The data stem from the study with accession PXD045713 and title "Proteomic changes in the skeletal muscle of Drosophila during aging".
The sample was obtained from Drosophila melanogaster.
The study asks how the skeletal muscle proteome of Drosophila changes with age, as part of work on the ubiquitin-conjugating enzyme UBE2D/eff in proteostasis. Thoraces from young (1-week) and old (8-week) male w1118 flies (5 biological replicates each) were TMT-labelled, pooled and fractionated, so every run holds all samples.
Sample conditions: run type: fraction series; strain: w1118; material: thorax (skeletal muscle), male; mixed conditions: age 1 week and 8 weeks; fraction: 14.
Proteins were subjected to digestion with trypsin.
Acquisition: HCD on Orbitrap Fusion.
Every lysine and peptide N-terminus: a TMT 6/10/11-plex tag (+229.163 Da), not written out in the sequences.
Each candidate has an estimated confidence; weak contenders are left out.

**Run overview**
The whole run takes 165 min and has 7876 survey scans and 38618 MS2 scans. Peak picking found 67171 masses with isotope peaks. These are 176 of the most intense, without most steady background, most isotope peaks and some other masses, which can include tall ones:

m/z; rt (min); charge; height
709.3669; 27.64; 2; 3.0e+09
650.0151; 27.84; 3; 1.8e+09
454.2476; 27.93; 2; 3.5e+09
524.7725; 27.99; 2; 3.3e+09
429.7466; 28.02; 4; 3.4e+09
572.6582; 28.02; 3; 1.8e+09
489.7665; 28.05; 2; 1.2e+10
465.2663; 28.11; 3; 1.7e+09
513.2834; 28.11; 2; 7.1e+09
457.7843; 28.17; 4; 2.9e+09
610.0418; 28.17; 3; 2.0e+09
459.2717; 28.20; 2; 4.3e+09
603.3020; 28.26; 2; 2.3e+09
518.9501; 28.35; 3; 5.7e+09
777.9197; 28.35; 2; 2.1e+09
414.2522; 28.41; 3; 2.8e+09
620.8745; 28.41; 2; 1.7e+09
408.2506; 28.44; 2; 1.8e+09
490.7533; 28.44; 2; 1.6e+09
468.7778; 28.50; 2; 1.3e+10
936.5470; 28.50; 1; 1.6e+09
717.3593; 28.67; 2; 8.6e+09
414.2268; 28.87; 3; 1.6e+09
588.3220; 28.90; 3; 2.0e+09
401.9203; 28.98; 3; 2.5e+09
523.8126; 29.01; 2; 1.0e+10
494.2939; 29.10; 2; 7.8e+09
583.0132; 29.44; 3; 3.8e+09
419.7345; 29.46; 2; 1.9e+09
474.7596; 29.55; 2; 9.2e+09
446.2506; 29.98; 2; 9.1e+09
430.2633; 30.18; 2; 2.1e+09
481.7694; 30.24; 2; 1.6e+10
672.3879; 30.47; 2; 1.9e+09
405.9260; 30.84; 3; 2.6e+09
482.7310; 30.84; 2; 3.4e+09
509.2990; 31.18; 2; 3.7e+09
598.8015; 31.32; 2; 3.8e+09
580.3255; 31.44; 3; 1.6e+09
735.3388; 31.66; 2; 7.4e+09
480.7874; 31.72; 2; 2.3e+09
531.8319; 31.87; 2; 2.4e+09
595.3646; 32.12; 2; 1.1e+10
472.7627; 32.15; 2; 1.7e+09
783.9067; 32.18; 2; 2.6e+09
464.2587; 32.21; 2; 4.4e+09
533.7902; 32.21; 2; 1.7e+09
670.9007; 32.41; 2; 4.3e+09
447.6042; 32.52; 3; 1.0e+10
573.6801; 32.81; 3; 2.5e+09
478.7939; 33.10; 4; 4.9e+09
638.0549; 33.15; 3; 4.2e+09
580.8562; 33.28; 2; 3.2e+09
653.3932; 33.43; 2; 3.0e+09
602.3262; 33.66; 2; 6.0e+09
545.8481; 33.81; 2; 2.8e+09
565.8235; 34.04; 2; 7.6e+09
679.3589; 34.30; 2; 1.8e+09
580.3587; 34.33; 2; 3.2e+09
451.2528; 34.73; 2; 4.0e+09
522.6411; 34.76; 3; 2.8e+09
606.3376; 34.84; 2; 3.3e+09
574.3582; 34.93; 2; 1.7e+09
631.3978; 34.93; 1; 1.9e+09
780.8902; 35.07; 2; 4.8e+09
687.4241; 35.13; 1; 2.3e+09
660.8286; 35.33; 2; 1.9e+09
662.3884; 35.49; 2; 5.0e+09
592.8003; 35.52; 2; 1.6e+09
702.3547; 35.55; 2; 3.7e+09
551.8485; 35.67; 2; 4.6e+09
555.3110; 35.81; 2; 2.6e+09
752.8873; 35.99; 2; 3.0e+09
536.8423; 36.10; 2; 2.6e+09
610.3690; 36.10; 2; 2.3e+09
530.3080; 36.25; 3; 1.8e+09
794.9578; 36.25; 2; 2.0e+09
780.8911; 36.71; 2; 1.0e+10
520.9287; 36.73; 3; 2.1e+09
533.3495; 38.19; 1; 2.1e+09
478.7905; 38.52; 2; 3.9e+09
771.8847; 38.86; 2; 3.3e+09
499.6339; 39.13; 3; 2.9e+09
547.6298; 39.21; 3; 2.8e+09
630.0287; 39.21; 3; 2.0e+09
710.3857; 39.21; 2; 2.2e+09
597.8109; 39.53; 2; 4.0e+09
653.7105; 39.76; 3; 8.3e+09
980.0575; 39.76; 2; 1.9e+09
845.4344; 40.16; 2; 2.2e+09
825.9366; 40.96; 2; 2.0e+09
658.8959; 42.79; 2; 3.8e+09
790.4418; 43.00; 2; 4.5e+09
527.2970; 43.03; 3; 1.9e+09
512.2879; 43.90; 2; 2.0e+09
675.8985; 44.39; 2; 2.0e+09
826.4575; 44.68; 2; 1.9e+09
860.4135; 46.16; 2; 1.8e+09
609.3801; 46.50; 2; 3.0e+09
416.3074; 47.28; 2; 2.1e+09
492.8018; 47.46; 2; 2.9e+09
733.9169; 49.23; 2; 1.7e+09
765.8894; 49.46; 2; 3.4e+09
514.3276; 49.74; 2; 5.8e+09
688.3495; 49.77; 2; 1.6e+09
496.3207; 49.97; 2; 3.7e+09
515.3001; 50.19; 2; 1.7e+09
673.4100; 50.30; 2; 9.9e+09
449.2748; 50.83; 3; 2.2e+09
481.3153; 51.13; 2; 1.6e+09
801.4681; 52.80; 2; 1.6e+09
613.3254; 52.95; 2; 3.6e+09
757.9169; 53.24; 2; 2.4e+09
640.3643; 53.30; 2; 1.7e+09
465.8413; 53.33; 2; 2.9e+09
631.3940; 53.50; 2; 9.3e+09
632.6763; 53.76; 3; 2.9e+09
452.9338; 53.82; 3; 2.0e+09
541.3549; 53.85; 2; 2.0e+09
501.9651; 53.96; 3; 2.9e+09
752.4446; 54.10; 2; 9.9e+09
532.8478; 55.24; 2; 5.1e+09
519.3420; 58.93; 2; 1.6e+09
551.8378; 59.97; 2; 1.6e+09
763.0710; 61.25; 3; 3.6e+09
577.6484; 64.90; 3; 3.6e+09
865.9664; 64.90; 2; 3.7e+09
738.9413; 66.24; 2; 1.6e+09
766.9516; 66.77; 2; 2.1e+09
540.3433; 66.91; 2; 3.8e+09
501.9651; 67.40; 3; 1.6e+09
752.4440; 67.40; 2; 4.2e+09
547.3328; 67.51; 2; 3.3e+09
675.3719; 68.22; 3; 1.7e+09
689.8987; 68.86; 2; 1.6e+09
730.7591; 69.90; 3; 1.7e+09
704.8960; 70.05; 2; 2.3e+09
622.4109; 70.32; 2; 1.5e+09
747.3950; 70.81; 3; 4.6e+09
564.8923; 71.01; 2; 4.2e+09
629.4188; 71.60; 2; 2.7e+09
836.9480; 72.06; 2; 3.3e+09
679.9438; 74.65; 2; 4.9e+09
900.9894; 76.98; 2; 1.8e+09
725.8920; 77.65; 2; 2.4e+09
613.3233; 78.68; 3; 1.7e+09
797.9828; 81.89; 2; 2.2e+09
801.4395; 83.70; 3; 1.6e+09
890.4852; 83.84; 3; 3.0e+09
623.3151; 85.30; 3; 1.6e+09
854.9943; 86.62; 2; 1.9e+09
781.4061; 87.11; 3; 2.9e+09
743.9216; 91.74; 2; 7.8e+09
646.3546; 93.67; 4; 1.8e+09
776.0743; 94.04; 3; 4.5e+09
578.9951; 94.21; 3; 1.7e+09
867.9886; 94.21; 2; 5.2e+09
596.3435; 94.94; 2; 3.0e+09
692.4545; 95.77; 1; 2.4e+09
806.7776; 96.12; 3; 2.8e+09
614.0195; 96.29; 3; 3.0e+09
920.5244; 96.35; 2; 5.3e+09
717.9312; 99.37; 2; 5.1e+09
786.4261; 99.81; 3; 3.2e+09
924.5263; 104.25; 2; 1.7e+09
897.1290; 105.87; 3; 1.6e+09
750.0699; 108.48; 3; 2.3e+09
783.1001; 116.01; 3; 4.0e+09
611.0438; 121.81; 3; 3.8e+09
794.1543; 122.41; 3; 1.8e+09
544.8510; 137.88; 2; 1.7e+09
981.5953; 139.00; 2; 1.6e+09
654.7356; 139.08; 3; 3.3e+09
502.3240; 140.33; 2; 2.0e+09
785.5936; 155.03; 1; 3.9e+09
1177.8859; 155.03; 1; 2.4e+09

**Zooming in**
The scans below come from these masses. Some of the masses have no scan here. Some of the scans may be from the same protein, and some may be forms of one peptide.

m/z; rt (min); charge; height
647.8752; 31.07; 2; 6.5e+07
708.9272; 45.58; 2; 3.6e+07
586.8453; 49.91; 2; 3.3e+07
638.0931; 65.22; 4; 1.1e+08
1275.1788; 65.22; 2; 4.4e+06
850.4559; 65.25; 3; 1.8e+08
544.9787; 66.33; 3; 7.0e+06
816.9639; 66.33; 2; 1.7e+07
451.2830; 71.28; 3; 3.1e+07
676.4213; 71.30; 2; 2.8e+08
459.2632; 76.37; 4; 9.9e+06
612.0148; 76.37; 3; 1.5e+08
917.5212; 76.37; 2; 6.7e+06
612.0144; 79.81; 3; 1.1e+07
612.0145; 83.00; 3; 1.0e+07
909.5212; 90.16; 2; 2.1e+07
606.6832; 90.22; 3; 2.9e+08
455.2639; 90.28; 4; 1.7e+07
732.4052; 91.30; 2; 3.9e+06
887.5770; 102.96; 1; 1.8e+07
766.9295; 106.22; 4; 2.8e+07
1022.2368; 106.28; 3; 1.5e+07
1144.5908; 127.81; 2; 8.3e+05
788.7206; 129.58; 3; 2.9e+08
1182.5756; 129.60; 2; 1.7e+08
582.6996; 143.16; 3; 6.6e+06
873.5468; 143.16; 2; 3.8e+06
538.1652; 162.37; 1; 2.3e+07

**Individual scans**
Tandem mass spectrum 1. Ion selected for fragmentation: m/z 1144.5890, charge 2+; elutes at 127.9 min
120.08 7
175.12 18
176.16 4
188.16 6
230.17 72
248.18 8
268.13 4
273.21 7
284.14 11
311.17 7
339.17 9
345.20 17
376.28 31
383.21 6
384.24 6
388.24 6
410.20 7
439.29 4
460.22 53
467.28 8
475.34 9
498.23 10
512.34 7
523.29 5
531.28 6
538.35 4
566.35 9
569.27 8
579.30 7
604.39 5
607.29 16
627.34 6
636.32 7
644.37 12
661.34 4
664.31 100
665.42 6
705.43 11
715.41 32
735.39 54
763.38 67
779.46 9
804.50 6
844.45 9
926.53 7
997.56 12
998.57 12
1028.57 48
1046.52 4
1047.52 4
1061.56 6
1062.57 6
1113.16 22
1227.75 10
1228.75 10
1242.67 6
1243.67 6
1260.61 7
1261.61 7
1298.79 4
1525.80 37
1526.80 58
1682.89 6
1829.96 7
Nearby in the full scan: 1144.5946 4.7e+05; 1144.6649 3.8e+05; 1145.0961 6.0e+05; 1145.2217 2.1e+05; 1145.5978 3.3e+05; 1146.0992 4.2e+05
Fragment ions: y1 = 175.12, y6 = 644.37, y7 = 715.41, y8 = 844.45, y10 = 1028.57, y12 = 1242.67, y14 = 1525.80, b1 = 345.20, b2 = 460.22, b3 = 607.29, b4 = 664.31, b5 = 763.38, b7 = 1046.52, b9 = 1260.61, y6-NH3 = 627.34, a3 = 579.30, a4 = 636.32, a5 = 735.39, internal PW = 284.14, internal VPW = 383.21, internal PWVD = 498.23, internal PWVDA = 569.27, Imm-F = 120.08, whole tag = 230.17, b7 M+1 = 1047.52, y12 M+1 = 1243.67, b9 M+1 = 1261.61, y14 M+1 = 1526.80
Best candidate: DDFGVPWVDAIEAPTSIAR
How sure: 99%
Close rivals: n/a
From: Protein male-specific lethal-1 (msl-1, P50535)

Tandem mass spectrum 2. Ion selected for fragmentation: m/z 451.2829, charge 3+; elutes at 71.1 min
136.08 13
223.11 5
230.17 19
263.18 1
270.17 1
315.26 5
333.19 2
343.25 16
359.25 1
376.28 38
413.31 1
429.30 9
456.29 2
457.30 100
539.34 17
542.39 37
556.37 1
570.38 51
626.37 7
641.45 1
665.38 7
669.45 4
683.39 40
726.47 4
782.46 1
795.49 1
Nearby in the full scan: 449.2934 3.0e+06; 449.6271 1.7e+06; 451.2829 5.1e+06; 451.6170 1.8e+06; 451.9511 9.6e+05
Fragment ions: y1 = 376.28, y2 = 539.34, y2++ = 270.17, y3 = 626.37, y4 = 683.39, y5 = 782.46, b1 = 343.25, b2 = 457.30, b3 = 570.38, b4 = 669.45, b5 = 726.47, y1-NH3 = 359.25, y4-H2O = 665.38, y4-H2O++ = 333.19, b6-H2O = 795.49, a1 = 315.26, a2 = 429.30, a3 = 542.39, a4 = 641.45, Imm-Y = 136.08, whole tag = 230.17
Best candidate: LNIVGSYK
How sure: 99%
Close rivals: n/a
From: GH20621p (Jhbp13, Q9VK12)

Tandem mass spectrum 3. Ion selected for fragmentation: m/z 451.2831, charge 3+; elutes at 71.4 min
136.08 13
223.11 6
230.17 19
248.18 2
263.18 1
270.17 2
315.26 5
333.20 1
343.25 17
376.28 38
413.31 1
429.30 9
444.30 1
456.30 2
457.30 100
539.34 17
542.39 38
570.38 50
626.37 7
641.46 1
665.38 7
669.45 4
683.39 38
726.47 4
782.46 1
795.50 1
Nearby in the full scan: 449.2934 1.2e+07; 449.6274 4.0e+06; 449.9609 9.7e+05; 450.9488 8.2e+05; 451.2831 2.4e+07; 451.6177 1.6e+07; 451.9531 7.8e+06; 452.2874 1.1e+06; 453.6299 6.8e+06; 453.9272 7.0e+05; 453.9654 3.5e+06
Same precursor as scan 2 and at about the same time. Recurring here: scan 2's b4, b5, y1, y2, y2++, y3, y4 and y5.
Fragment ions: y1 = 376.28, y2 = 539.34, y2++ = 270.17, y3 = 626.37, y4 = 683.39, y5 = 782.46, b1 = 343.25, b2 = 457.30, b3 = 570.38, b4 = 669.45, b5 = 726.47, y4-H2O = 665.38, y4-H2O++ = 333.20, b6-H2O = 795.50, a1 = 315.26, a2 = 429.30, a3 = 542.39, a4 = 641.46, Imm-Y = 136.08, whole tag = 230.17
Best candidate: LNIVGSYK
How sure: 99%
Close rivals: n/a
From: GH20621p (Jhbp13, Q9VK12)

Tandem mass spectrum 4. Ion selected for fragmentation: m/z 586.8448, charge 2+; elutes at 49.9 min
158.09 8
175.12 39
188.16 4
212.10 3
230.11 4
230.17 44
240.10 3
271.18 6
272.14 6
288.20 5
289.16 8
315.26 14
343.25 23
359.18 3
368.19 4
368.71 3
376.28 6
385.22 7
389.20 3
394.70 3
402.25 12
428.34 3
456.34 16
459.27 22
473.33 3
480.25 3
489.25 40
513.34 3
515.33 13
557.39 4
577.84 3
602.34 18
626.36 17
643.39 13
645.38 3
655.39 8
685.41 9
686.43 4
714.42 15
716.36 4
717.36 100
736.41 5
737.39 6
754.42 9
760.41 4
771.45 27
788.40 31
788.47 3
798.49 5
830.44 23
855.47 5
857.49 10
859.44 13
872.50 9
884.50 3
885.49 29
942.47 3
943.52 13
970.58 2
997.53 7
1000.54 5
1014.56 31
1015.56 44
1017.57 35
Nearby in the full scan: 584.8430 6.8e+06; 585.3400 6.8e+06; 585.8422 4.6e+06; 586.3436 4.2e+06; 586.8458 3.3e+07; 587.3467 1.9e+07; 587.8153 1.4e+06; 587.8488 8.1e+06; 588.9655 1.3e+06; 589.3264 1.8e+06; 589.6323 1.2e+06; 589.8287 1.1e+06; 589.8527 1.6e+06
Fragment ions: y1 = 175.12, y2 = 288.20, y3 = 402.25, y4 = 459.27, y6++ = 359.18, y7 = 830.44, b1 = 343.25, b2 = 456.34, b4 = 714.42, b5 = 771.45, b6 = 885.49, y1-NH3 = 158.09, y2-NH3 = 271.18, y3-NH3 = 385.22, a1 = 315.26, a2 = 428.34, a3 = 557.39, a4 = 686.43, a6 = 857.49, parent-H2O++ = 577.84, whole tag = 230.17
Best candidate: LLEEGNLR
How sure: 99%
Close rivals: n/a
From: Nucleolar protein 58 (nop5, Q9VM69)

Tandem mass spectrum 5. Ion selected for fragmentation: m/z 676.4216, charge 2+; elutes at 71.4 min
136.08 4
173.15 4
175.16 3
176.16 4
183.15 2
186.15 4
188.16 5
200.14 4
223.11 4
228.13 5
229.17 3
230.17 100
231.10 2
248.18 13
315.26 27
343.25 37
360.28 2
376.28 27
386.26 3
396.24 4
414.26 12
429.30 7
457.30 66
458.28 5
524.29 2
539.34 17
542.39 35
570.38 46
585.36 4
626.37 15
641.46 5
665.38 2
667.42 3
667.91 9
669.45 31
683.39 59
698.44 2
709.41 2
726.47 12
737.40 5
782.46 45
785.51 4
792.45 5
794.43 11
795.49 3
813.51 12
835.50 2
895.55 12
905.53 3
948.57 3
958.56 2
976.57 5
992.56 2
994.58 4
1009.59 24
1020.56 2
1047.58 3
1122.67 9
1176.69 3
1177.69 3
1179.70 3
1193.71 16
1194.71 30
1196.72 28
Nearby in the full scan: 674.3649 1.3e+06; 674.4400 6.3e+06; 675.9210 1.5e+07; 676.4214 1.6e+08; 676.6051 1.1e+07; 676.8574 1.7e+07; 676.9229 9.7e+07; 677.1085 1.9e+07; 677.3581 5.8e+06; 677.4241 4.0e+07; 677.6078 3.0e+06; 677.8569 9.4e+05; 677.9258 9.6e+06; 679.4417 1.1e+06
The same neutral mass as scan 3, at another charge and at about the same time. The peaks in common include that scan's b3, b4, b5, y1, y2, y3, y4 and y5.
Fragment ions: y1 = 376.28, y2 = 539.34, y3 = 626.37, y4 = 683.39, y5 = 782.46, y6 = 895.55, y7 = 1009.59, b1 = 343.25, b2 = 457.30, b3 = 570.38, b4 = 669.45, b5 = 726.47, b6 = 813.51, b7 = 976.57, y4-H2O = 665.38, y7-NH3 = 992.56, b6-H2O = 795.49, b7-H2O = 958.56, a1 = 315.26, a2 = 429.30, a3 = 542.39, a4 = 641.46, a6 = 785.51, a7 = 948.57, parent-H2O++ = 667.42, parent-NH3++ = 667.91, internal NI-CO = 200.14, internal NI = 228.13, Imm-Y = 136.08, whole tag = 230.17
Best candidate: LNIVGSYK
How sure: 99%
Close rivals: n/a
From: GH20621p (Jhbp13, Q9VK12)

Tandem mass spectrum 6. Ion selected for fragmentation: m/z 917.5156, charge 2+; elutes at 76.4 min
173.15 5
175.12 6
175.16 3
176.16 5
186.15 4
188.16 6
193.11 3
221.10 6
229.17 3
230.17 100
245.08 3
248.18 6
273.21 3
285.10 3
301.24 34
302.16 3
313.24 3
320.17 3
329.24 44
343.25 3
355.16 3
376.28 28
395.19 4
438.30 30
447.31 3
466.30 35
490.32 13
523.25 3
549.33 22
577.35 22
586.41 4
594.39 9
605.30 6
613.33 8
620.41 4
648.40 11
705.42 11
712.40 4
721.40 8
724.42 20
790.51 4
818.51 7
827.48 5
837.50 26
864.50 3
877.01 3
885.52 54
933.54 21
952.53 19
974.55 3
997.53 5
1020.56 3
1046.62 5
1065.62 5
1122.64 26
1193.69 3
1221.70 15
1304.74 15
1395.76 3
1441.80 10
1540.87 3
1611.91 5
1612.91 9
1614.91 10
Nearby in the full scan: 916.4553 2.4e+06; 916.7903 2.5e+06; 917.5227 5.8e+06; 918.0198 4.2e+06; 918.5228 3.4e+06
Fragment ions: y1 = 376.28, y2 = 490.32, y3 = 577.35, y4 = 724.42, y5 = 837.50, y6 = 952.53, y7 = 1065.62, y8 = 1122.64, y9 = 1221.70, b1 = 329.24, b2 = 466.30, b3 = 613.33, b4 = 712.40, b7 = 997.53, y10-CH4SO = 1304.74, y11-CH4SO = 1441.80, b3-CH4SO = 549.33, b4-CH4SO = 648.40, b5-CH4SO = 705.42, b6-CH4SO = 818.51, b6-H2O = 864.50, b7-CH4SO = 933.54, b8-CH4SO = 1046.62, b9-CH4SO = 1193.69, a1 = 301.24, a2 = 438.30, parent-CH4SO++ = 885.52, internal HM[Oxidation] = 285.10, whole tag = 230.17
Best candidate: VHM[Oxidation]VGIDIFSNK
How sure: 99%
Close rivals: n/a
From: Eukaryotic translation initiation factor 5A (eEF5, Q9GU68)

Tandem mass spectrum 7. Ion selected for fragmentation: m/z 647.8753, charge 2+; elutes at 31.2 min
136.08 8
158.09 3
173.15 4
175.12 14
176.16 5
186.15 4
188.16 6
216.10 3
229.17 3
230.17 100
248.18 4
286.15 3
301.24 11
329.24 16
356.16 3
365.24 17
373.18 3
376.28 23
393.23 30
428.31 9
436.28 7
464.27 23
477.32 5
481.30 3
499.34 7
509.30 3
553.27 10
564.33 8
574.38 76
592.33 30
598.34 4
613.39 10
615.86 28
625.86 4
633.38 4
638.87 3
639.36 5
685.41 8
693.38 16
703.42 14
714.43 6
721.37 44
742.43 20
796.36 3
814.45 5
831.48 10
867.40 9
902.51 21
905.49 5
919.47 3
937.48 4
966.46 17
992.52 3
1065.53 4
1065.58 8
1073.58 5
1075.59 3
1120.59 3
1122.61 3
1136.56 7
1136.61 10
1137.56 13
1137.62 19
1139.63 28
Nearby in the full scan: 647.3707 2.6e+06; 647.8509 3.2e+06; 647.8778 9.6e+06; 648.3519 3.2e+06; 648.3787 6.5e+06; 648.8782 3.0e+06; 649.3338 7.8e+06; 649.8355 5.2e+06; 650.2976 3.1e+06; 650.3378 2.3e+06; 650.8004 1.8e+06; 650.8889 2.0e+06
Fragment ions: y1 = 376.28, y2 = 477.32, y3 = 574.38, y4 = 703.42, y5 = 831.48, y6 = 902.51, b1 = 393.23, b2 = 464.27, b3 = 592.33, b4 = 721.37, b6 = 919.47, y4-H2O = 685.41, y5-NH3 = 814.45, a1 = 365.24, a2 = 436.28, a3 = 564.33, a4 = 693.38, parent-H2O++ = 638.87, parent-NH3++ = 639.36, Imm-Y = 136.08, whole tag = 230.17
Best candidate: YAQEPTK
How sure: 99%
Close rivals: n/a
From: Aspartyl beta-hydroxylase, isoform L (Asph, A0A0B4KFS5)
Further peaks fit a co-eluting peptide: VVANEYSQR, 2+, precursor 647.85. Ions: y1 = 175.12, b2 = 428.31, b3 = 499.34, y4 = 553.27, b4 = 613.39, b5 = 742.43, y6 = 796.36, y7 = 867.40, b6 = 905.49, y8 = 966.46, b7 = 992.52

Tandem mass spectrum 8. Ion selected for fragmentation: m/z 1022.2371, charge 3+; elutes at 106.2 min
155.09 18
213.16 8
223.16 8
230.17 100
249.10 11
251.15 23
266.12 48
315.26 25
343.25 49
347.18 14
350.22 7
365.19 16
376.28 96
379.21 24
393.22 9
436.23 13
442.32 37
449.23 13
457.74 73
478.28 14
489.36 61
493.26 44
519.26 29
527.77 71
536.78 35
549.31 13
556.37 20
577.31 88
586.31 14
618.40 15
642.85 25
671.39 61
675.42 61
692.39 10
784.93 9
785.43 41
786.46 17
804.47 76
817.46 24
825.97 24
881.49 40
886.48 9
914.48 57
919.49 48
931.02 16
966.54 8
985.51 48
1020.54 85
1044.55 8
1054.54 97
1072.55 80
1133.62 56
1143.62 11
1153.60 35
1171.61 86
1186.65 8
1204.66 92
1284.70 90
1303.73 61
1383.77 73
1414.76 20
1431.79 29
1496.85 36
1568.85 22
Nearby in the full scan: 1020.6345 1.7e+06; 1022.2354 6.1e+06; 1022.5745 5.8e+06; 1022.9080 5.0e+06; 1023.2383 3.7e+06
Fragment ions: y1 = 376.28, y2 = 489.36, y3 = 618.40, y4 = 675.42, y5 = 804.47, y6 = 919.49, y7 = 1020.54, y8 = 1133.62, y9 = 1204.66, y10 = 1303.73, y11 = 1431.79, y12 = 1568.85, y12++ = 784.93, b1 = 343.25, b2 = 442.32, b3 = 556.37, b4 = 671.39, b5 = 785.43, b6 = 914.48, b7 = 985.51, b8 = 1072.55, b9 = 1171.61, b10 = 1284.70, b11 = 1383.77, b12 = 1496.85, b13++ = 817.46, b14++ = 881.49, b15++ = 931.02, b16++ = 966.54, y5-H2O = 786.46, y9-H2O = 1186.65, y11-NH3 = 1414.76, b8-H2O = 1054.54, b9-H2O = 1153.60, a1 = 315.26, a6 = 886.48, a8 = 1044.55, a9 = 1143.62, internal VL = 213.16, internal IH-CO = 223.16, internal IH = 251.15, internal HQ = 266.12, internal VIH = 350.22, internal HQV = 365.19, internal IHQ = 379.21, internal HQVA = 436.23, internal VIHQ = 478.28, whole tag = 230.17
Best candidate: IVNDNEASVLVIHQVALTDEGEIK
How sure: 99%
Close rivals: n/a
From: Myomesin and myosin binding protein (MnM, Q9VZT8)

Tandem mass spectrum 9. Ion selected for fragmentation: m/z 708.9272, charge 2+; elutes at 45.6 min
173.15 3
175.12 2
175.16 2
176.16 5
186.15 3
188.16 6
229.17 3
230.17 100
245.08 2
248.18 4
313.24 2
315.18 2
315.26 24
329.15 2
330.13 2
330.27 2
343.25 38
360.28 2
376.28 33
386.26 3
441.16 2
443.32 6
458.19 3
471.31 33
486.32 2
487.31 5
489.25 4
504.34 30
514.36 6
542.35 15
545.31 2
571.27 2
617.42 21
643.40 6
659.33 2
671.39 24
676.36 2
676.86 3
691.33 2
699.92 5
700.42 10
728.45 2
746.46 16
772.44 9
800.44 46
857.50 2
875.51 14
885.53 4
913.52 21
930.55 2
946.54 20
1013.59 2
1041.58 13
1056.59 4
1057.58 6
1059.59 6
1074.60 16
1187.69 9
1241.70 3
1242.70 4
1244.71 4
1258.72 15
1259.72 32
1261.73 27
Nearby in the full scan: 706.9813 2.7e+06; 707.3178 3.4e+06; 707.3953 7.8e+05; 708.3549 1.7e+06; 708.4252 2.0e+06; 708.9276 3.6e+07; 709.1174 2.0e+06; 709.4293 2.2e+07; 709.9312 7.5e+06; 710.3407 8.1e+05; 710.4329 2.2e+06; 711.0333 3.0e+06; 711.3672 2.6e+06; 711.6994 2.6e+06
Fragment ions: y1 = 376.28, y2 = 504.34, y3 = 617.42, y4 = 746.46, y5 = 875.51, y6 = 946.54, y7 = 1074.60, b1 = 343.25, b2 = 471.31, b3 = 542.35, b4 = 671.39, b5 = 800.44, b6 = 913.52, b7 = 1041.58, y2-H2O = 486.32, y2-NH3 = 487.31, y4-H2O = 728.45, y5-H2O = 857.50, y7-H2O = 1056.59, y7-NH3 = 1057.58, a1 = 315.26, a2 = 443.32, a3 = 514.36, a4 = 643.40, a5 = 772.44, a6 = 885.53, a7 = 1013.59, parent-H2O++ = 699.92, parent-NH3++ = 700.42, internal QAE = 329.15, internal AEE = 330.13, internal QAEE = 458.19, whole tag = 230.17
Best candidate: LQAEEIQK
How sure: 99%
Close rivals: n/a
From: LD45244p (Tbcb, Q7K1S6)

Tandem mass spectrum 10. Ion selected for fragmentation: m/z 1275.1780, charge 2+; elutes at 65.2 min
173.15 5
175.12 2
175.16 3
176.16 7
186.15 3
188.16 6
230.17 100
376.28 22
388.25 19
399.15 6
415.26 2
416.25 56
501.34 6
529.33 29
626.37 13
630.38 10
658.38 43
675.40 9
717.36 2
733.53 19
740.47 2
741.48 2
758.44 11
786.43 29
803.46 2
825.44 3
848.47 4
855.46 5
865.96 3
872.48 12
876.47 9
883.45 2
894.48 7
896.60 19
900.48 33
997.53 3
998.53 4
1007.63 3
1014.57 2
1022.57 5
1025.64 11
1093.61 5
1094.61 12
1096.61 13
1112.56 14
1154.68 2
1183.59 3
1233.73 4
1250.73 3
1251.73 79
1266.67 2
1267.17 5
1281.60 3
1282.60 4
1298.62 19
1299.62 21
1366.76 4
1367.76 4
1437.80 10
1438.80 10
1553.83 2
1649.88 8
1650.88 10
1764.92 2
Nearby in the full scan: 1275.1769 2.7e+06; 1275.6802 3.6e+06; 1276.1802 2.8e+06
Fragment ions: y1 = 376.28, y2 = 733.53, y3 = 896.60, y4 = 1025.64, y5 = 1154.68, y6 = 1251.73, y7 = 1366.76, y8 = 1437.80, y10 = 1649.88, y10++ = 825.44, b1 = 416.25, b2 = 529.33, b3 = 658.38, b4 = 786.43, b5 = 900.48, b6 = 997.53, b7 = 1112.56, b8 = 1183.59, b9 = 1298.62, y4-H2O = 1007.63, y6-H2O = 1233.73, b5-NH3 = 883.45, b9-NH3 = 1281.60, a1 = 388.25, a2 = 501.34, a3 = 630.38, a4 = 758.44, a5 = 872.48, parent-NH3++ = 1266.67, internal PDAD = 399.15, internal PEEYK = 876.47, whole tag = 230.17, b6 M+1 = 998.53, parent-NH3++ M+1 = 1267.17, b9-NH3 M+1 = 1282.60, b9 M+1 = 1299.62, y7 M+1 = 1367.76, y8 M+1 = 1438.80, y10 M+1 = 1650.88
Best candidate: WLEQNPDADPEEYKK
How sure: 99%
Close rivals: n/a
From: Endoplasmic reticulum chaperone BiP (Hsc70-3, P29844)

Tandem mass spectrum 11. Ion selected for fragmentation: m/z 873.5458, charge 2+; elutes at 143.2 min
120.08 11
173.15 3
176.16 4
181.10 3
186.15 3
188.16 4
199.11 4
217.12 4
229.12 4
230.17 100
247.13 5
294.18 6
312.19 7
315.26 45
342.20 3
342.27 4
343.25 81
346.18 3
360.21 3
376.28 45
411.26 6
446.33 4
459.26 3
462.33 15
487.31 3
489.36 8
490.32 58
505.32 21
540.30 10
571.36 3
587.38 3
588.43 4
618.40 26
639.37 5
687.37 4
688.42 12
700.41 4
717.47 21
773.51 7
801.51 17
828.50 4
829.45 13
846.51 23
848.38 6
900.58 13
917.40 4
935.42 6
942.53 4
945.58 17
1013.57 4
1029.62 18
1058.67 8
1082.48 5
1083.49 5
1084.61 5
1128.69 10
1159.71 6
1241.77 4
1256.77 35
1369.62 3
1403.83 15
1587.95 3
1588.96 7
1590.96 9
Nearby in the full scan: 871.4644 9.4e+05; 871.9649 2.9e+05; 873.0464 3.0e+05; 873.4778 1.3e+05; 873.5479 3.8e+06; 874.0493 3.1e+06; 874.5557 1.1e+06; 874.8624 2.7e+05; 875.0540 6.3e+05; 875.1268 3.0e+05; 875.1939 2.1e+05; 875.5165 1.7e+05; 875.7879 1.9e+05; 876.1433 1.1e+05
Fragment ions: y1 = 376.28, y2 = 505.32, y3 = 618.40, y4 = 717.47, y5 = 846.51, y6 = 945.58, y7 = 1058.67, y8 = 1159.71, y9 = 1256.77, y10 = 1403.83, b1 = 343.25, b2 = 490.32, b3 = 587.38, b4 = 688.42, b5 = 801.51, b6 = 900.58, b7 = 1029.62, b8 = 1128.69, b9 = 1241.77, y2-H2O = 487.31, y5-H2O = 828.50, a1 = 315.26, a2 = 462.33, a5 = 773.51, internal PT-H2O = 181.10, internal PT = 199.11, internal VE = 229.12, internal PTL-H2O = 294.18, internal PTL = 312.19, internal LVE = 342.20, internal FPT = 346.18, internal PTLV = 411.26, internal FPTL = 459.26, internal PTLVE = 540.30, internal PTLVEV = 639.37, Imm-F = 120.08, whole tag = 230.17
Best candidate: IFPTLVEVLEK
How sure: 99%
Close rivals: n/a
From: Uncharacterized protein, isoform D (Dmel\CG18135, Q86BI9)

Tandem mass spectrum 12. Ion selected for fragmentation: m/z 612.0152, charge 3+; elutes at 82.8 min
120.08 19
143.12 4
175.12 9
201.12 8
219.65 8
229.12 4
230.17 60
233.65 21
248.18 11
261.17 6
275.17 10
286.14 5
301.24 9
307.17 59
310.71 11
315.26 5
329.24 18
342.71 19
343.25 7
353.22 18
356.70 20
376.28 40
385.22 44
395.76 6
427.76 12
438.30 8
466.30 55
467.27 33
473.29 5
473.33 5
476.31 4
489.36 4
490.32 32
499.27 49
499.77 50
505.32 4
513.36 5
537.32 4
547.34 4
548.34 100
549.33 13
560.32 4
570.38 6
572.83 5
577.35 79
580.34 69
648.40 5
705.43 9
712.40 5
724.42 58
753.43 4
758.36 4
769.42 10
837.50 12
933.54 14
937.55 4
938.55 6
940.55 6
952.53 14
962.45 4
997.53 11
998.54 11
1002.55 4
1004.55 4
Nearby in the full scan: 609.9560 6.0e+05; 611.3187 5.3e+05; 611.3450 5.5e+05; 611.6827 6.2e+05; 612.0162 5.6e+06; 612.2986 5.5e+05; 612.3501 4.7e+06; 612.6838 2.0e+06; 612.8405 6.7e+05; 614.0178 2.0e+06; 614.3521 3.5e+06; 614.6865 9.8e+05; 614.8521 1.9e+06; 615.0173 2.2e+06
Same neutral mass as scan 6, in a different charge state, but 6 min later. Shared peaks include that scan's b4, b7, y1, y2, y3, y4, y5 and y6.
Fragment ions: y1 = 376.28, y2 = 490.32, y3 = 577.35, y4 = 724.42, y5 = 837.50, y6 = 952.53, b1 = 329.24, b2 = 466.30, b2++ = 233.65, b3++ = 307.17, b4 = 712.40, b4++ = 356.70, b5 = 769.42, b5++ = 385.22, b7 = 997.53, b7++ = 499.27, y2-NH3 = 473.29, y3-NH3 = 560.32, b3-CH4SO = 549.33, b4-CH4SO = 648.40, b5-CH4SO = 705.43, b7-CH4SO = 933.54, a1 = 301.24, a2 = 438.30, internal ID-CO = 201.12, internal ID = 229.12, internal GID = 286.14, Imm-F = 120.08, whole tag = 230.17, b7++ M+1 = 499.77, b7 M+1 = 998.54
Best candidate: VHM[Oxidation]VGIDIFSNK
How sure: 99%
Close rivals: n/a
From: Eukaryotic translation initiation factor 5A (eEF5, Q9GU68)

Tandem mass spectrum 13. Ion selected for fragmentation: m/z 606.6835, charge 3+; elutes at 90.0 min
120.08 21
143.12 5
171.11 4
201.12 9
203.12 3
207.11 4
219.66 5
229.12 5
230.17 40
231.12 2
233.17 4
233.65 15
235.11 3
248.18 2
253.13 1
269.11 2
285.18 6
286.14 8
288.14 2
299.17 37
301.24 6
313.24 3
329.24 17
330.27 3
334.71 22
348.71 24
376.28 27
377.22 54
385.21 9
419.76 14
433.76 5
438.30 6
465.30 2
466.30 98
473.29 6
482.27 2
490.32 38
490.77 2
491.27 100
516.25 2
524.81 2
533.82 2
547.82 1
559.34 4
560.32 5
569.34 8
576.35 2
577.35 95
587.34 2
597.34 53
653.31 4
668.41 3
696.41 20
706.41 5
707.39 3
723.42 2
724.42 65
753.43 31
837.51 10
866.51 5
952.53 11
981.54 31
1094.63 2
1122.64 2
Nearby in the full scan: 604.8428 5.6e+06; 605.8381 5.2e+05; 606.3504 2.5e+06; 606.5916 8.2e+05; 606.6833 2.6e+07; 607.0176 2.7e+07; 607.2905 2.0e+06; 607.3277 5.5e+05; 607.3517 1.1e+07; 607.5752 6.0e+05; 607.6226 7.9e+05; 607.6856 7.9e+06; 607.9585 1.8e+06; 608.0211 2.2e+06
Relative to scan 6, this peptide measures about 15.99 Da lighter. The peaks in common include that scan's b2, y1, y2, y3, y4, y5, y6 and y8. Moved by the same mass: that scan's b3 to 597.34, b4 to 696.41, b7 to 981.54.
Fragment ions: y1 = 376.28, y2 = 490.32, y3 = 577.35, y4 = 724.42, y5 = 837.51, y6 = 952.53, y8 = 1122.64, b1 = 329.24, b2 = 466.30, b2++ = 233.65, b3 = 597.34, b3++ = 299.17, b4 = 696.41, b4++ = 348.71, b5 = 753.43, b5++ = 377.22, b6 = 866.51, b6++ = 433.76, b7 = 981.54, b7++ = 491.27, b8 = 1094.63, b8++ = 547.82, y2-NH3 = 473.29, y3-H2O = 559.34, y3-NH3 = 560.32, y4-H2O = 706.41, y4-NH3 = 707.39, b7-H2O++ = 482.27, a1 = 301.24, a2 = 438.30, a3 = 569.34, a4 = 668.41, internal GI-CO = 143.12, internal GI = 171.11, internal ID-CO = 201.12, internal MV-CO = 203.12, internal FS-CO = 207.11, internal ID = 229.12, internal MV = 231.12, internal FS = 235.11, internal HM = 269.11, internal GID = 286.14, internal MVG = 288.14, internal VGID = 385.21, Imm-F = 120.08, whole tag = 230.17
Best candidate: VHMVGIDIFSNK
How sure: 99%
Close rivals: n/a
From: Eukaryotic translation initiation factor 5A (eEF5, Q9GU68)

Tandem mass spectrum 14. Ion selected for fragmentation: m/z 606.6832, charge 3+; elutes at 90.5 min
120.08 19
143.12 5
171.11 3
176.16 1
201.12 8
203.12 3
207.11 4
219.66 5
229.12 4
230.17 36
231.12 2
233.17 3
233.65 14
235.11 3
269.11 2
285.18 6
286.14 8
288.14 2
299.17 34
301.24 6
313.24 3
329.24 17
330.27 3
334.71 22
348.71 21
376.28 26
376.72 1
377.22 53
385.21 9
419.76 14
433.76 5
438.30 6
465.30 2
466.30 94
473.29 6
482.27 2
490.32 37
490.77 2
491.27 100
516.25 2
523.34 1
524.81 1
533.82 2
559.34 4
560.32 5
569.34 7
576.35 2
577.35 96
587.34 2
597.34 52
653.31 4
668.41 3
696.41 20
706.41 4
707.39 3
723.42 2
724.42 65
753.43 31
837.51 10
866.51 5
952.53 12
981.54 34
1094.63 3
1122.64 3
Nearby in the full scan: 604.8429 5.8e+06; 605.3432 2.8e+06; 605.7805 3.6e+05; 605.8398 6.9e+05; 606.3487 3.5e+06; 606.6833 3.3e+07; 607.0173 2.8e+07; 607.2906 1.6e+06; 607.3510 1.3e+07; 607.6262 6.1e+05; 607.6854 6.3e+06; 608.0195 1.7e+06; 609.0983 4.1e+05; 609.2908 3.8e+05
Same precursor as scan 13. Shared peaks include scan 13's b8, y1, y2, y3, y4, y5, y6 and y8.
Fragment ions: y1 = 376.28, y2 = 490.32, y3 = 577.35, y4 = 724.42, y5 = 837.51, y6 = 952.53, y8 = 1122.64, b1 = 329.24, b2 = 466.30, b2++ = 233.65, b3 = 597.34, b3++ = 299.17, b4 = 696.41, b4++ = 348.71, b5 = 753.43, b5++ = 377.22, b6 = 866.51, b6++ = 433.76, b7 = 981.54, b7++ = 491.27, b8 = 1094.63, y2-NH3 = 473.29, y3-H2O = 559.34, y3-NH3 = 560.32, y4-H2O = 706.41, y4-NH3 = 707.39, b7-H2O++ = 482.27, a1 = 301.24, a2 = 438.30, a3 = 569.34, a4 = 668.41, internal GI-CO = 143.12, internal GI = 171.11, internal ID-CO = 201.12, internal MV-CO = 203.12, internal FS-CO = 207.11, internal ID = 229.12, internal MV = 231.12, internal FS = 235.11, internal HM = 269.11, internal GID = 286.14, internal MVG = 288.14, internal VGID = 385.21, Imm-F = 120.08, whole tag = 230.17
Best candidate: VHMVGIDIFSNK
How sure: 99%
Close rivals: n/a
From: Eukaryotic translation initiation factor 5A (eEF5, Q9GU68)

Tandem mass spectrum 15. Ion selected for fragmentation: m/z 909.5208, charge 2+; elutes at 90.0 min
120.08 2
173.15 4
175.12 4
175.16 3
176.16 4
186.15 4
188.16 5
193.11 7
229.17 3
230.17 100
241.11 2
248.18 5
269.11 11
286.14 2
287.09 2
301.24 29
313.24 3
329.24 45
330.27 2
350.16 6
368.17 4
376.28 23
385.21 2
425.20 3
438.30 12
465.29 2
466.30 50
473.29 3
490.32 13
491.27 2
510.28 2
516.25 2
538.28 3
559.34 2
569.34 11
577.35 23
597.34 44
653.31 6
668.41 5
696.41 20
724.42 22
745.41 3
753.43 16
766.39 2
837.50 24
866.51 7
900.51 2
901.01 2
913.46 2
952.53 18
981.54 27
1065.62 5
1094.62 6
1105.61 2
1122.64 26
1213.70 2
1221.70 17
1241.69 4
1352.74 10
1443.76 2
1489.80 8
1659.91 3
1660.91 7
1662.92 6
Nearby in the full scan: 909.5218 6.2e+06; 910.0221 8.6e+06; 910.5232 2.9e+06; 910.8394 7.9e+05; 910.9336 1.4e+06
Same neutral mass as scan 14, in a different charge state and at about the same time. Recurring here: that scan's b8, y1, y2, y3, y4, y5, y6 and y8.
Fragment ions: y1 = 376.28, y2 = 490.32, y3 = 577.35, y4 = 724.42, y5 = 837.50, y6 = 952.53, y7 = 1065.62, y8 = 1122.64, y9 = 1221.70, y10 = 1352.74, y11 = 1489.80, y11++ = 745.41, b1 = 329.24, b2 = 466.30, b3 = 597.34, b4 = 696.41, b5 = 753.43, b6 = 866.51, b7 = 981.54, b7++ = 491.27, b8 = 1094.62, b9 = 1241.69, y2-NH3 = 473.29, y3-H2O = 559.34, y8-NH3 = 1105.61, a1 = 301.24, a2 = 438.30, a3 = 569.34, a4 = 668.41, a9 = 1213.70, parent-H2O++ = 900.51, parent-NH3++ = 901.01, internal HM-CO = 241.11, internal HM = 269.11, internal GID = 286.14, internal HMV = 368.17, internal VGID = 385.21, internal HMVG = 425.20, Imm-F = 120.08, whole tag = 230.17
Best candidate: VHMVGIDIFSNK
How sure: 99%
Close rivals: n/a
From: Eukaryotic translation initiation factor 5A (eEF5, Q9GU68)

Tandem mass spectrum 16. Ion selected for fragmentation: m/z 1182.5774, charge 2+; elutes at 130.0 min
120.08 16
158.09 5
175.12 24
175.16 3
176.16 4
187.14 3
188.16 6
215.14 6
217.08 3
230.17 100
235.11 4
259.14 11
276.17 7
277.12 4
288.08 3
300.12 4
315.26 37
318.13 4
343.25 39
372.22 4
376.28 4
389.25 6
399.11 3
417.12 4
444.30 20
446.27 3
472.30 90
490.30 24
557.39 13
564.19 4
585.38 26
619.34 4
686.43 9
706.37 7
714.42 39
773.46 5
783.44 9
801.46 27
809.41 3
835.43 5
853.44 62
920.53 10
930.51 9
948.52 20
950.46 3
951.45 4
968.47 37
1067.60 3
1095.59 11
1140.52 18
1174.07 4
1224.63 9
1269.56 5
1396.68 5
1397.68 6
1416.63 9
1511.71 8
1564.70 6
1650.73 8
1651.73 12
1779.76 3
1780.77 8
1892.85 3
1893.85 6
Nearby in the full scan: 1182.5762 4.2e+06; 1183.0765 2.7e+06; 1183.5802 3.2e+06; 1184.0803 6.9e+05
Fragment ions: y1 = 175.12, y2 = 276.17, y3 = 389.25, y4 = 490.30, y5 = 619.34, y6 = 706.37, y7 = 853.44, y8 = 968.47, y10 = 1140.52, y11 = 1269.56, y12 = 1416.63, y14 = 1650.73, y15 = 1779.76, y16 = 1892.85, b1 = 343.25, b2 = 472.30, b3 = 585.38, b4 = 714.42, b5 = 801.46, b6 = 948.52, b7 = 1095.59, b8 = 1224.63, b10 = 1396.68, b11 = 1511.71, y1-NH3 = 158.09, y2-NH3 = 259.14, y3-NH3 = 372.22, y7-H2O = 835.43, y8-H2O = 950.46, y8-NH3 = 951.45, b5-H2O = 783.44, b6-H2O = 930.51, a1 = 315.26, a2 = 444.30, a3 = 557.39, a4 = 686.43, a5 = 773.46, a6 = 920.53, a7 = 1067.60, parent-NH3++ = 1174.07, internal TL-CO = 187.14, internal TL = 215.14, internal ES = 217.08, internal SF = 235.11, internal FE = 277.12, internal GDD = 288.08, internal SET-H2O = 300.12, internal SET = 318.13, internal EGDD = 417.12, Imm-F = 120.08, whole tag = 230.17, b10 M+1 = 1397.68, y14 M+1 = 1651.73, y16 M+1 = 1893.85
Best candidate: IEIESFFEGDDFSETLTR
How sure: 99%
Close rivals: n/a
From: Endoplasmic reticulum chaperone BiP (Hsc70-3, P29844)

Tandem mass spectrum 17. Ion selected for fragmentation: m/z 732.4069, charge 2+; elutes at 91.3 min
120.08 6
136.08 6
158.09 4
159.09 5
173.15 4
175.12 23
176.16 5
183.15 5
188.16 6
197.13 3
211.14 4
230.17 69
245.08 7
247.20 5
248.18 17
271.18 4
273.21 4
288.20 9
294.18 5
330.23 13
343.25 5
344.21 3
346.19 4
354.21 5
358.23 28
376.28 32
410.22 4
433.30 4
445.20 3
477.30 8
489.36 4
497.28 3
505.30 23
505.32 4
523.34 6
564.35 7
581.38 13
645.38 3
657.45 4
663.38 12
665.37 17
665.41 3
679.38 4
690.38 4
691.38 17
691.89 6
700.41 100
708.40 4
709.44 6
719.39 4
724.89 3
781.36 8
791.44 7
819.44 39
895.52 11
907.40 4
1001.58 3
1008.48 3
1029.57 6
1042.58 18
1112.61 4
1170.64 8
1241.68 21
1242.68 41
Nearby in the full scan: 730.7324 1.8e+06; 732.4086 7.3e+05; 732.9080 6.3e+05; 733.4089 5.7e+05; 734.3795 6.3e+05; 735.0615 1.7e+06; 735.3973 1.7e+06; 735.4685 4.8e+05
Fragment ions: y1 = 175.12, y2 = 288.20, y5 = 645.38, b1 = 358.23, b2 = 505.30, b3 = 691.38, b4 = 819.44, b6 = 1029.57, y1-NH3 = 158.09, y2-NH3 = 271.18, y5-CH4SO = 581.38, y6-CH4SO = 709.44, y7-CH4SO = 895.52, y8-CH4SO = 1042.58, b7-CH4SO = 1112.61, a1 = 330.23, a2 = 477.30, a3 = 663.38, a4 = 791.44, a6 = 1001.58, parent-CH4SO++ = 700.41, Imm-F = 120.08, Imm-W = 159.09, whole tag = 230.17
Best candidate: QFWQPLM[Oxidation]LR
How sure: 99%
Close rivals: n/a
From: GH20621p (Jhbp13, Q9VK12)

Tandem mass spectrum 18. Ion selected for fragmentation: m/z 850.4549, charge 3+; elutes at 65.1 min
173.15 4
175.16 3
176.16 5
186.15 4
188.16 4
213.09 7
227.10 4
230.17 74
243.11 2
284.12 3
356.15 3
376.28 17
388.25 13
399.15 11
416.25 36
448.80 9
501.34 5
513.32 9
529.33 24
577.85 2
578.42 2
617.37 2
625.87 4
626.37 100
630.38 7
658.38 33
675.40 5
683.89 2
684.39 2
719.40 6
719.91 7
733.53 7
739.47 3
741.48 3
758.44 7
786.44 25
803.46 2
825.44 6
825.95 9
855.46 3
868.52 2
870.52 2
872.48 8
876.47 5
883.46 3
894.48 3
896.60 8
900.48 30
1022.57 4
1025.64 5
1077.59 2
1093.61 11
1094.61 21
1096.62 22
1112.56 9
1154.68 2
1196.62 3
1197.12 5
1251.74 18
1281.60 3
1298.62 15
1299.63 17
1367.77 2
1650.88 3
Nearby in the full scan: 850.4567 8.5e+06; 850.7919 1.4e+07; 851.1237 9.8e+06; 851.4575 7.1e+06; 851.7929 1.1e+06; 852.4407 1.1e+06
Same neutral mass as scan 10, at another charge and at about the same time. Recurring here: that scan's b9, y1, y2, y3, y4, y5, y6 and y10++.
Fragment ions: y1 = 376.28, y2 = 733.53, y3 = 896.60, y3++ = 448.80, y4 = 1025.64, y4++ = 513.32, y5 = 1154.68, y5++ = 577.85, y6 = 1251.74, y6++ = 626.37, y7++ = 683.89, y8++ = 719.40, y10++ = 825.44, b1 = 416.25, b2 = 529.33, b3 = 658.38, b4 = 786.44, b5 = 900.48, b7 = 1112.56, b9 = 1298.62, y6-H2O++ = 617.37, b5-NH3 = 883.46, b9-NH3 = 1281.60, a1 = 388.25, a2 = 501.34, a3 = 630.38, a4 = 758.44, a5 = 872.48, internal PD = 213.09, internal PE = 227.10, internal QN = 243.11, internal PDA = 284.12, internal PEE = 356.15, internal PDAD = 399.15, internal PEEYK = 876.47, whole tag = 230.17, y7++ M+1 = 684.39, y8++ M+1 = 719.91, y10++ M+1 = 825.95, b9 M+1 = 1299.63
Best candidate: WLEQNPDADPEEYKK
How sure: 99%
Close rivals: n/a
From: Endoplasmic reticulum chaperone BiP (Hsc70-3, P29844)

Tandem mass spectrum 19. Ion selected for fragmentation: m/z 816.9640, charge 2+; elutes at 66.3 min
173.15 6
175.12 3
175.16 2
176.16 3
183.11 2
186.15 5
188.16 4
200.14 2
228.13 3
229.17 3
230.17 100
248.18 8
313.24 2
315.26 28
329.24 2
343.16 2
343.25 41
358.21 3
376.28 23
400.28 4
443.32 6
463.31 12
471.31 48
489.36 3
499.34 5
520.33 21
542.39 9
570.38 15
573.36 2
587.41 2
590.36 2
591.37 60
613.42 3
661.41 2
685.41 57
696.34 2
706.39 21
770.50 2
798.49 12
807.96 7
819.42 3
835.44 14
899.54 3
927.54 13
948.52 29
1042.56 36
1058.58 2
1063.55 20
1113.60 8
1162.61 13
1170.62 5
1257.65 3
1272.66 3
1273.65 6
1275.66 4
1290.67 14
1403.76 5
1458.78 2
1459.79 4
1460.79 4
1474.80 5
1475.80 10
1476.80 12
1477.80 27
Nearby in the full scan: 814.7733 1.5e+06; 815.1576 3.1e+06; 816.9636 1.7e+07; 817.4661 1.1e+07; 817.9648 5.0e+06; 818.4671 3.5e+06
Fragment ions: y1 = 376.28, y2 = 463.31, y3 = 520.33, y4 = 591.37, y5 = 706.39, y6 = 835.44, y7 = 948.52, y8 = 1063.55, y9 = 1162.61, y10 = 1290.67, b1 = 343.25, b2 = 471.31, b3 = 570.38, b4 = 685.41, b5 = 798.49, b6 = 927.54, b7 = 1042.56, b8 = 1113.60, b9 = 1170.62, b10 = 1257.65, y4-H2O = 573.36, y10-H2O = 1272.66, y10-NH3 = 1273.65, a1 = 315.26, a2 = 443.32, a3 = 542.39, a5 = 770.50, a6 = 899.54, parent-H2O++ = 807.96, internal QV-CO = 200.14, internal QV = 228.13, internal QVD = 343.16, whole tag = 230.17
Best candidate: IQVDLEDAGSK
How sure: 99%
Close rivals: n/a
From: Large ribosomal subunit protein mL46 (mRpL46, Q9W086)

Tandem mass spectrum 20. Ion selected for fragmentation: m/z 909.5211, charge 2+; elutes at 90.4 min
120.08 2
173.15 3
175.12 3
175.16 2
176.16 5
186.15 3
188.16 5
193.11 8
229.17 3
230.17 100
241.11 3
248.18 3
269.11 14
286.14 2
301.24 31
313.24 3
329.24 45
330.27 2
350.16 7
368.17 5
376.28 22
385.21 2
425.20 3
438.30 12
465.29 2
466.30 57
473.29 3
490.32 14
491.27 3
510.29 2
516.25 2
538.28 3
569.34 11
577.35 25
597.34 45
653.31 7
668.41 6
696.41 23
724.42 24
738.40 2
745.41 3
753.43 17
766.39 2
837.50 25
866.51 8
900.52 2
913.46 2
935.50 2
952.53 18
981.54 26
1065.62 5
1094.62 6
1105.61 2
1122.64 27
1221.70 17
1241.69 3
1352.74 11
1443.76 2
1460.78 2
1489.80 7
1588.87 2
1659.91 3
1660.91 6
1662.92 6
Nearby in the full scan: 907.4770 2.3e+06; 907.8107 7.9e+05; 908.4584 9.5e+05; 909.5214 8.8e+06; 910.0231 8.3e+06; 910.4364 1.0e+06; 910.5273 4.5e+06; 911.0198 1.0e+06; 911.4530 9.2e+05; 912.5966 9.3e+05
Same neutral mass as scan 14, at another charge and at about the same time. Recurring here: scan 14's b8, y1, y2, y3, y4, y5, y6 and y8.
Fragment ions: y1 = 376.28, y2 = 490.32, y3 = 577.35, y4 = 724.42, y5 = 837.50, y6 = 952.53, y7 = 1065.62, y8 = 1122.64, y9 = 1221.70, y10 = 1352.74, y11 = 1489.80, y11++ = 745.41, b1 = 329.24, b2 = 466.30, b3 = 597.34, b4 = 696.41, b5 = 753.43, b6 = 866.51, b7 = 981.54, b7++ = 491.27, b8 = 1094.62, b9 = 1241.69, y2-NH3 = 473.29, y6-NH3 = 935.50, y8-NH3 = 1105.61, a1 = 301.24, a2 = 438.30, a3 = 569.34, a4 = 668.41, parent-H2O++ = 900.52, internal HM-CO = 241.11, internal HM = 269.11, internal GID = 286.14, internal HMV = 368.17, internal VGID = 385.21, internal HMVG = 425.20, Imm-F = 120.08, whole tag = 230.17
Best candidate: VHMVGIDIFSNK
How sure: 99%
Close rivals: n/a
From: Eukaryotic translation initiation factor 5A (eEF5, Q9GU68)

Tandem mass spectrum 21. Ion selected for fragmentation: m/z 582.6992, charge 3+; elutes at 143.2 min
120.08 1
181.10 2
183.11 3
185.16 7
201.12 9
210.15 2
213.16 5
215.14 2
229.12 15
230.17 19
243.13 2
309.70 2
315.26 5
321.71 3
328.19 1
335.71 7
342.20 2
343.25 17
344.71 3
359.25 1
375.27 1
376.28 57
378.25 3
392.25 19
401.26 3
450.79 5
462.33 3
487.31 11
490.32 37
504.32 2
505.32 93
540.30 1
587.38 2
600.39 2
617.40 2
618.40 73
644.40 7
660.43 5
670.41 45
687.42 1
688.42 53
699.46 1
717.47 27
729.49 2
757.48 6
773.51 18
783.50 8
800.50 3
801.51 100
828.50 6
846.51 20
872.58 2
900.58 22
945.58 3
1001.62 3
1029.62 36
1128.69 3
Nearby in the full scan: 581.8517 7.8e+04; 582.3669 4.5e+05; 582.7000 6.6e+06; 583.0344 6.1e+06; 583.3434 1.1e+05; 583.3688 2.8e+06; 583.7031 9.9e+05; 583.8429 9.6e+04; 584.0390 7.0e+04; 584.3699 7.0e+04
Same neutral mass as scan 11, in a different charge state and at about the same time. Shared peaks include scan 11's b7, b8, y1, y2, y3, y4, y5 and y6.
Fragment ions: y1 = 376.28, y2 = 505.32, y3 = 618.40, y3++ = 309.70, y4 = 717.47, y5 = 846.51, y6 = 945.58, b1 = 343.25, b2 = 490.32, b3 = 587.38, b4 = 688.42, b5 = 801.51, b6 = 900.58, b7 = 1029.62, b8 = 1128.69, y1-NH3 = 359.25, y2-H2O = 487.31, y3-H2O = 600.39, y4-H2O = 699.46, y5-H2O = 828.50, b4-H2O = 670.41, b5-H2O = 783.50, a1 = 315.26, a2 = 462.33, a4 = 660.43, a5 = 773.51, a6 = 872.58, a7 = 1001.62, internal LV-CO = 185.16, internal VE-CO = 201.12, internal LV = 213.16, internal TL = 215.14, internal VE = 229.12, internal LE = 243.13, internal VEV = 328.19, internal LVE = 342.20, internal PTLVE = 540.30, Imm-F = 120.08, whole tag = 230.17
Best candidate: IFPTLVEVLEK
How sure: 99%
Close rivals: n/a
From: Uncharacterized protein, isoform D (Dmel\CG18135, Q86BI9)

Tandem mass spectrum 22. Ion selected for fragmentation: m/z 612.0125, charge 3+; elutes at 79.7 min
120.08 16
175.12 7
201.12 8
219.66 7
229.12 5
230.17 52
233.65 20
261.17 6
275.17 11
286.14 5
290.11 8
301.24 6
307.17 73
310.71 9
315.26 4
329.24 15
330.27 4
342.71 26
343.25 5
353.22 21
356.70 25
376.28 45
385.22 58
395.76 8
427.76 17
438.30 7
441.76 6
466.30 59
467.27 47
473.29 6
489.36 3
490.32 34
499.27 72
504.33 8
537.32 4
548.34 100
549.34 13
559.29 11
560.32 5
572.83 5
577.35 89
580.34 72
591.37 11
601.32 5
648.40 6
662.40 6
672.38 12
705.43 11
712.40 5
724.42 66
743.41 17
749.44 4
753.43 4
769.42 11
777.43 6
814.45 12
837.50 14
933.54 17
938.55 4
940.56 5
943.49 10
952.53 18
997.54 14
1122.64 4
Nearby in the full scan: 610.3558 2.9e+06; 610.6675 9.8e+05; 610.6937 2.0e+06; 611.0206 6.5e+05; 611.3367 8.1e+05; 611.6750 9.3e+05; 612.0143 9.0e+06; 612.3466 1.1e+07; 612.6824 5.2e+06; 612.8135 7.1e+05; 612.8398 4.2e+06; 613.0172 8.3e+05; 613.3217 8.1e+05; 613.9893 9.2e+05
The same neutral mass as scan 6, in a different charge state, but 3 min later. The peaks in common include scan 6's b7, y1, y2, y3, y4, y5, y6 and y8.
Fragment ions: y1 = 376.28, y2 = 490.32, y3 = 577.35, y4 = 724.42, y5 = 837.50, y6 = 952.53, y8 = 1122.64, b1 = 329.24, b2 = 466.30, b2++ = 233.65, b3++ = 307.17, b4 = 712.40, b4++ = 356.70, b5 = 769.42, b5++ = 385.22, b6++ = 441.76, b7 = 997.54, b7++ = 499.27, y2-NH3 = 473.29, y3-NH3 = 560.32, b3-CH4SO = 549.34, b4-CH4SO = 648.40, b5-CH4SO = 705.43, b7-CH4SO = 933.54, a1 = 301.24, a2 = 438.30, internal ID-CO = 201.12, internal ID = 229.12, internal GID = 286.14, Imm-F = 120.08, whole tag = 230.17
Best candidate: VHM[Oxidation]VGIDIFSNK
How sure: 99%
Close rivals: n/a
From: Eukaryotic translation initiation factor 5A (eEF5, Q9GU68)

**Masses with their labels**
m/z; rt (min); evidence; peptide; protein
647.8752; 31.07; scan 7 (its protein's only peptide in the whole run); YAQEPTK; Asph (rests on one peptide)
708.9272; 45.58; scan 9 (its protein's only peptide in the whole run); LQAEEIQK; Tbcb (rests on one peptide)
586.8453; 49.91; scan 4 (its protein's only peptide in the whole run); LLEEGNLR; nop5 (rests on one peptide)
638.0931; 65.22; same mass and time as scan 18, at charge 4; WLEQNPDADPEEYKK; Hsc70-3
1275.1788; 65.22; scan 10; WLEQNPDADPEEYKK; Hsc70-3
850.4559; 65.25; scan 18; WLEQNPDADPEEYKK; Hsc70-3
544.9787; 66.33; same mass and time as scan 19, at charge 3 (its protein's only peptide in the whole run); IQVDLEDAGSK; mRpL46 (rests on one peptide)
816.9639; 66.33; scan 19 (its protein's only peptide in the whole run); IQVDLEDAGSK; mRpL46 (rests on one peptide)
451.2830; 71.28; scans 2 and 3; LNIVGSYK; Jhbp13
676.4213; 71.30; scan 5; LNIVGSYK; Jhbp13
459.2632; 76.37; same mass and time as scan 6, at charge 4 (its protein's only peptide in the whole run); VHM[Oxidation]VGIDIFSNK; eEF5 (rests on one peptide)
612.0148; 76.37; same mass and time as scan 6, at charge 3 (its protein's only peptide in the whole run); VHM[Oxidation]VGIDIFSNK; eEF5 (rests on one peptide)
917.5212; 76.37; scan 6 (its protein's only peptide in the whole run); VHM[Oxidation]VGIDIFSNK; eEF5 (rests on one peptide)
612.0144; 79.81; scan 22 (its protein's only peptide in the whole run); VHM[Oxidation]VGIDIFSNK; eEF5 (rests on one peptide)
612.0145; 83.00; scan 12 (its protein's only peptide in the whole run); VHM[Oxidation]VGIDIFSNK; eEF5 (rests on one peptide)
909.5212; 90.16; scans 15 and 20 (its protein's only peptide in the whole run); VHMVGIDIFSNK; eEF5 (rests on one peptide)
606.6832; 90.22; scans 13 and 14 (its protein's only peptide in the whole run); VHMVGIDIFSNK; eEF5 (rests on one peptide)
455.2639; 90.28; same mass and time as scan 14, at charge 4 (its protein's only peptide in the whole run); VHMVGIDIFSNK; eEF5 (rests on one peptide)
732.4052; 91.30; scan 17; QFWQPLM[Oxidation]LR; Jhbp13
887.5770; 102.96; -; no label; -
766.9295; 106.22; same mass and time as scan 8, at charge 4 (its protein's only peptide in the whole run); IVNDNEASVLVIHQVALTDEGEIK; MnM (rests on one peptide)
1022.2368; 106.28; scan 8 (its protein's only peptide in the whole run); IVNDNEASVLVIHQVALTDEGEIK; MnM (rests on one peptide)
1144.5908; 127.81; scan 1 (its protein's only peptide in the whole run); DDFGVPWVDAIEAPTSIAR; msl-1 (rests on one peptide)
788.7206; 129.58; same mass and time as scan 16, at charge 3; IEIESFFEGDDFSETLTR; Hsc70-3
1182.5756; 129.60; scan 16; IEIESFFEGDDFSETLTR; Hsc70-3
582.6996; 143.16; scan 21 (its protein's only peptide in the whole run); IFPTLVEVLEK; Uncharacterized protein, isoform D (Q86BI9) (rests on one peptide)
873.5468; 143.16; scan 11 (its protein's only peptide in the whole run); IFPTLVEVLEK; Uncharacterized protein, isoform D (Q86BI9) (rests on one peptide)
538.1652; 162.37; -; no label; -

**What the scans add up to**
- Scans 2, 3, 5 and 17: 2 peptides of GH20621p (Jhbp13, Q9VK12). These scans cover residues 124-131 and 225-233 of its 250 residues.
- Scans 10, 16 and 18: 2 peptides of Endoplasmic reticulum chaperone BiP (Hsc70-3, P29844). These scans cover residues 307-324 and 604-618 of its 656 residues.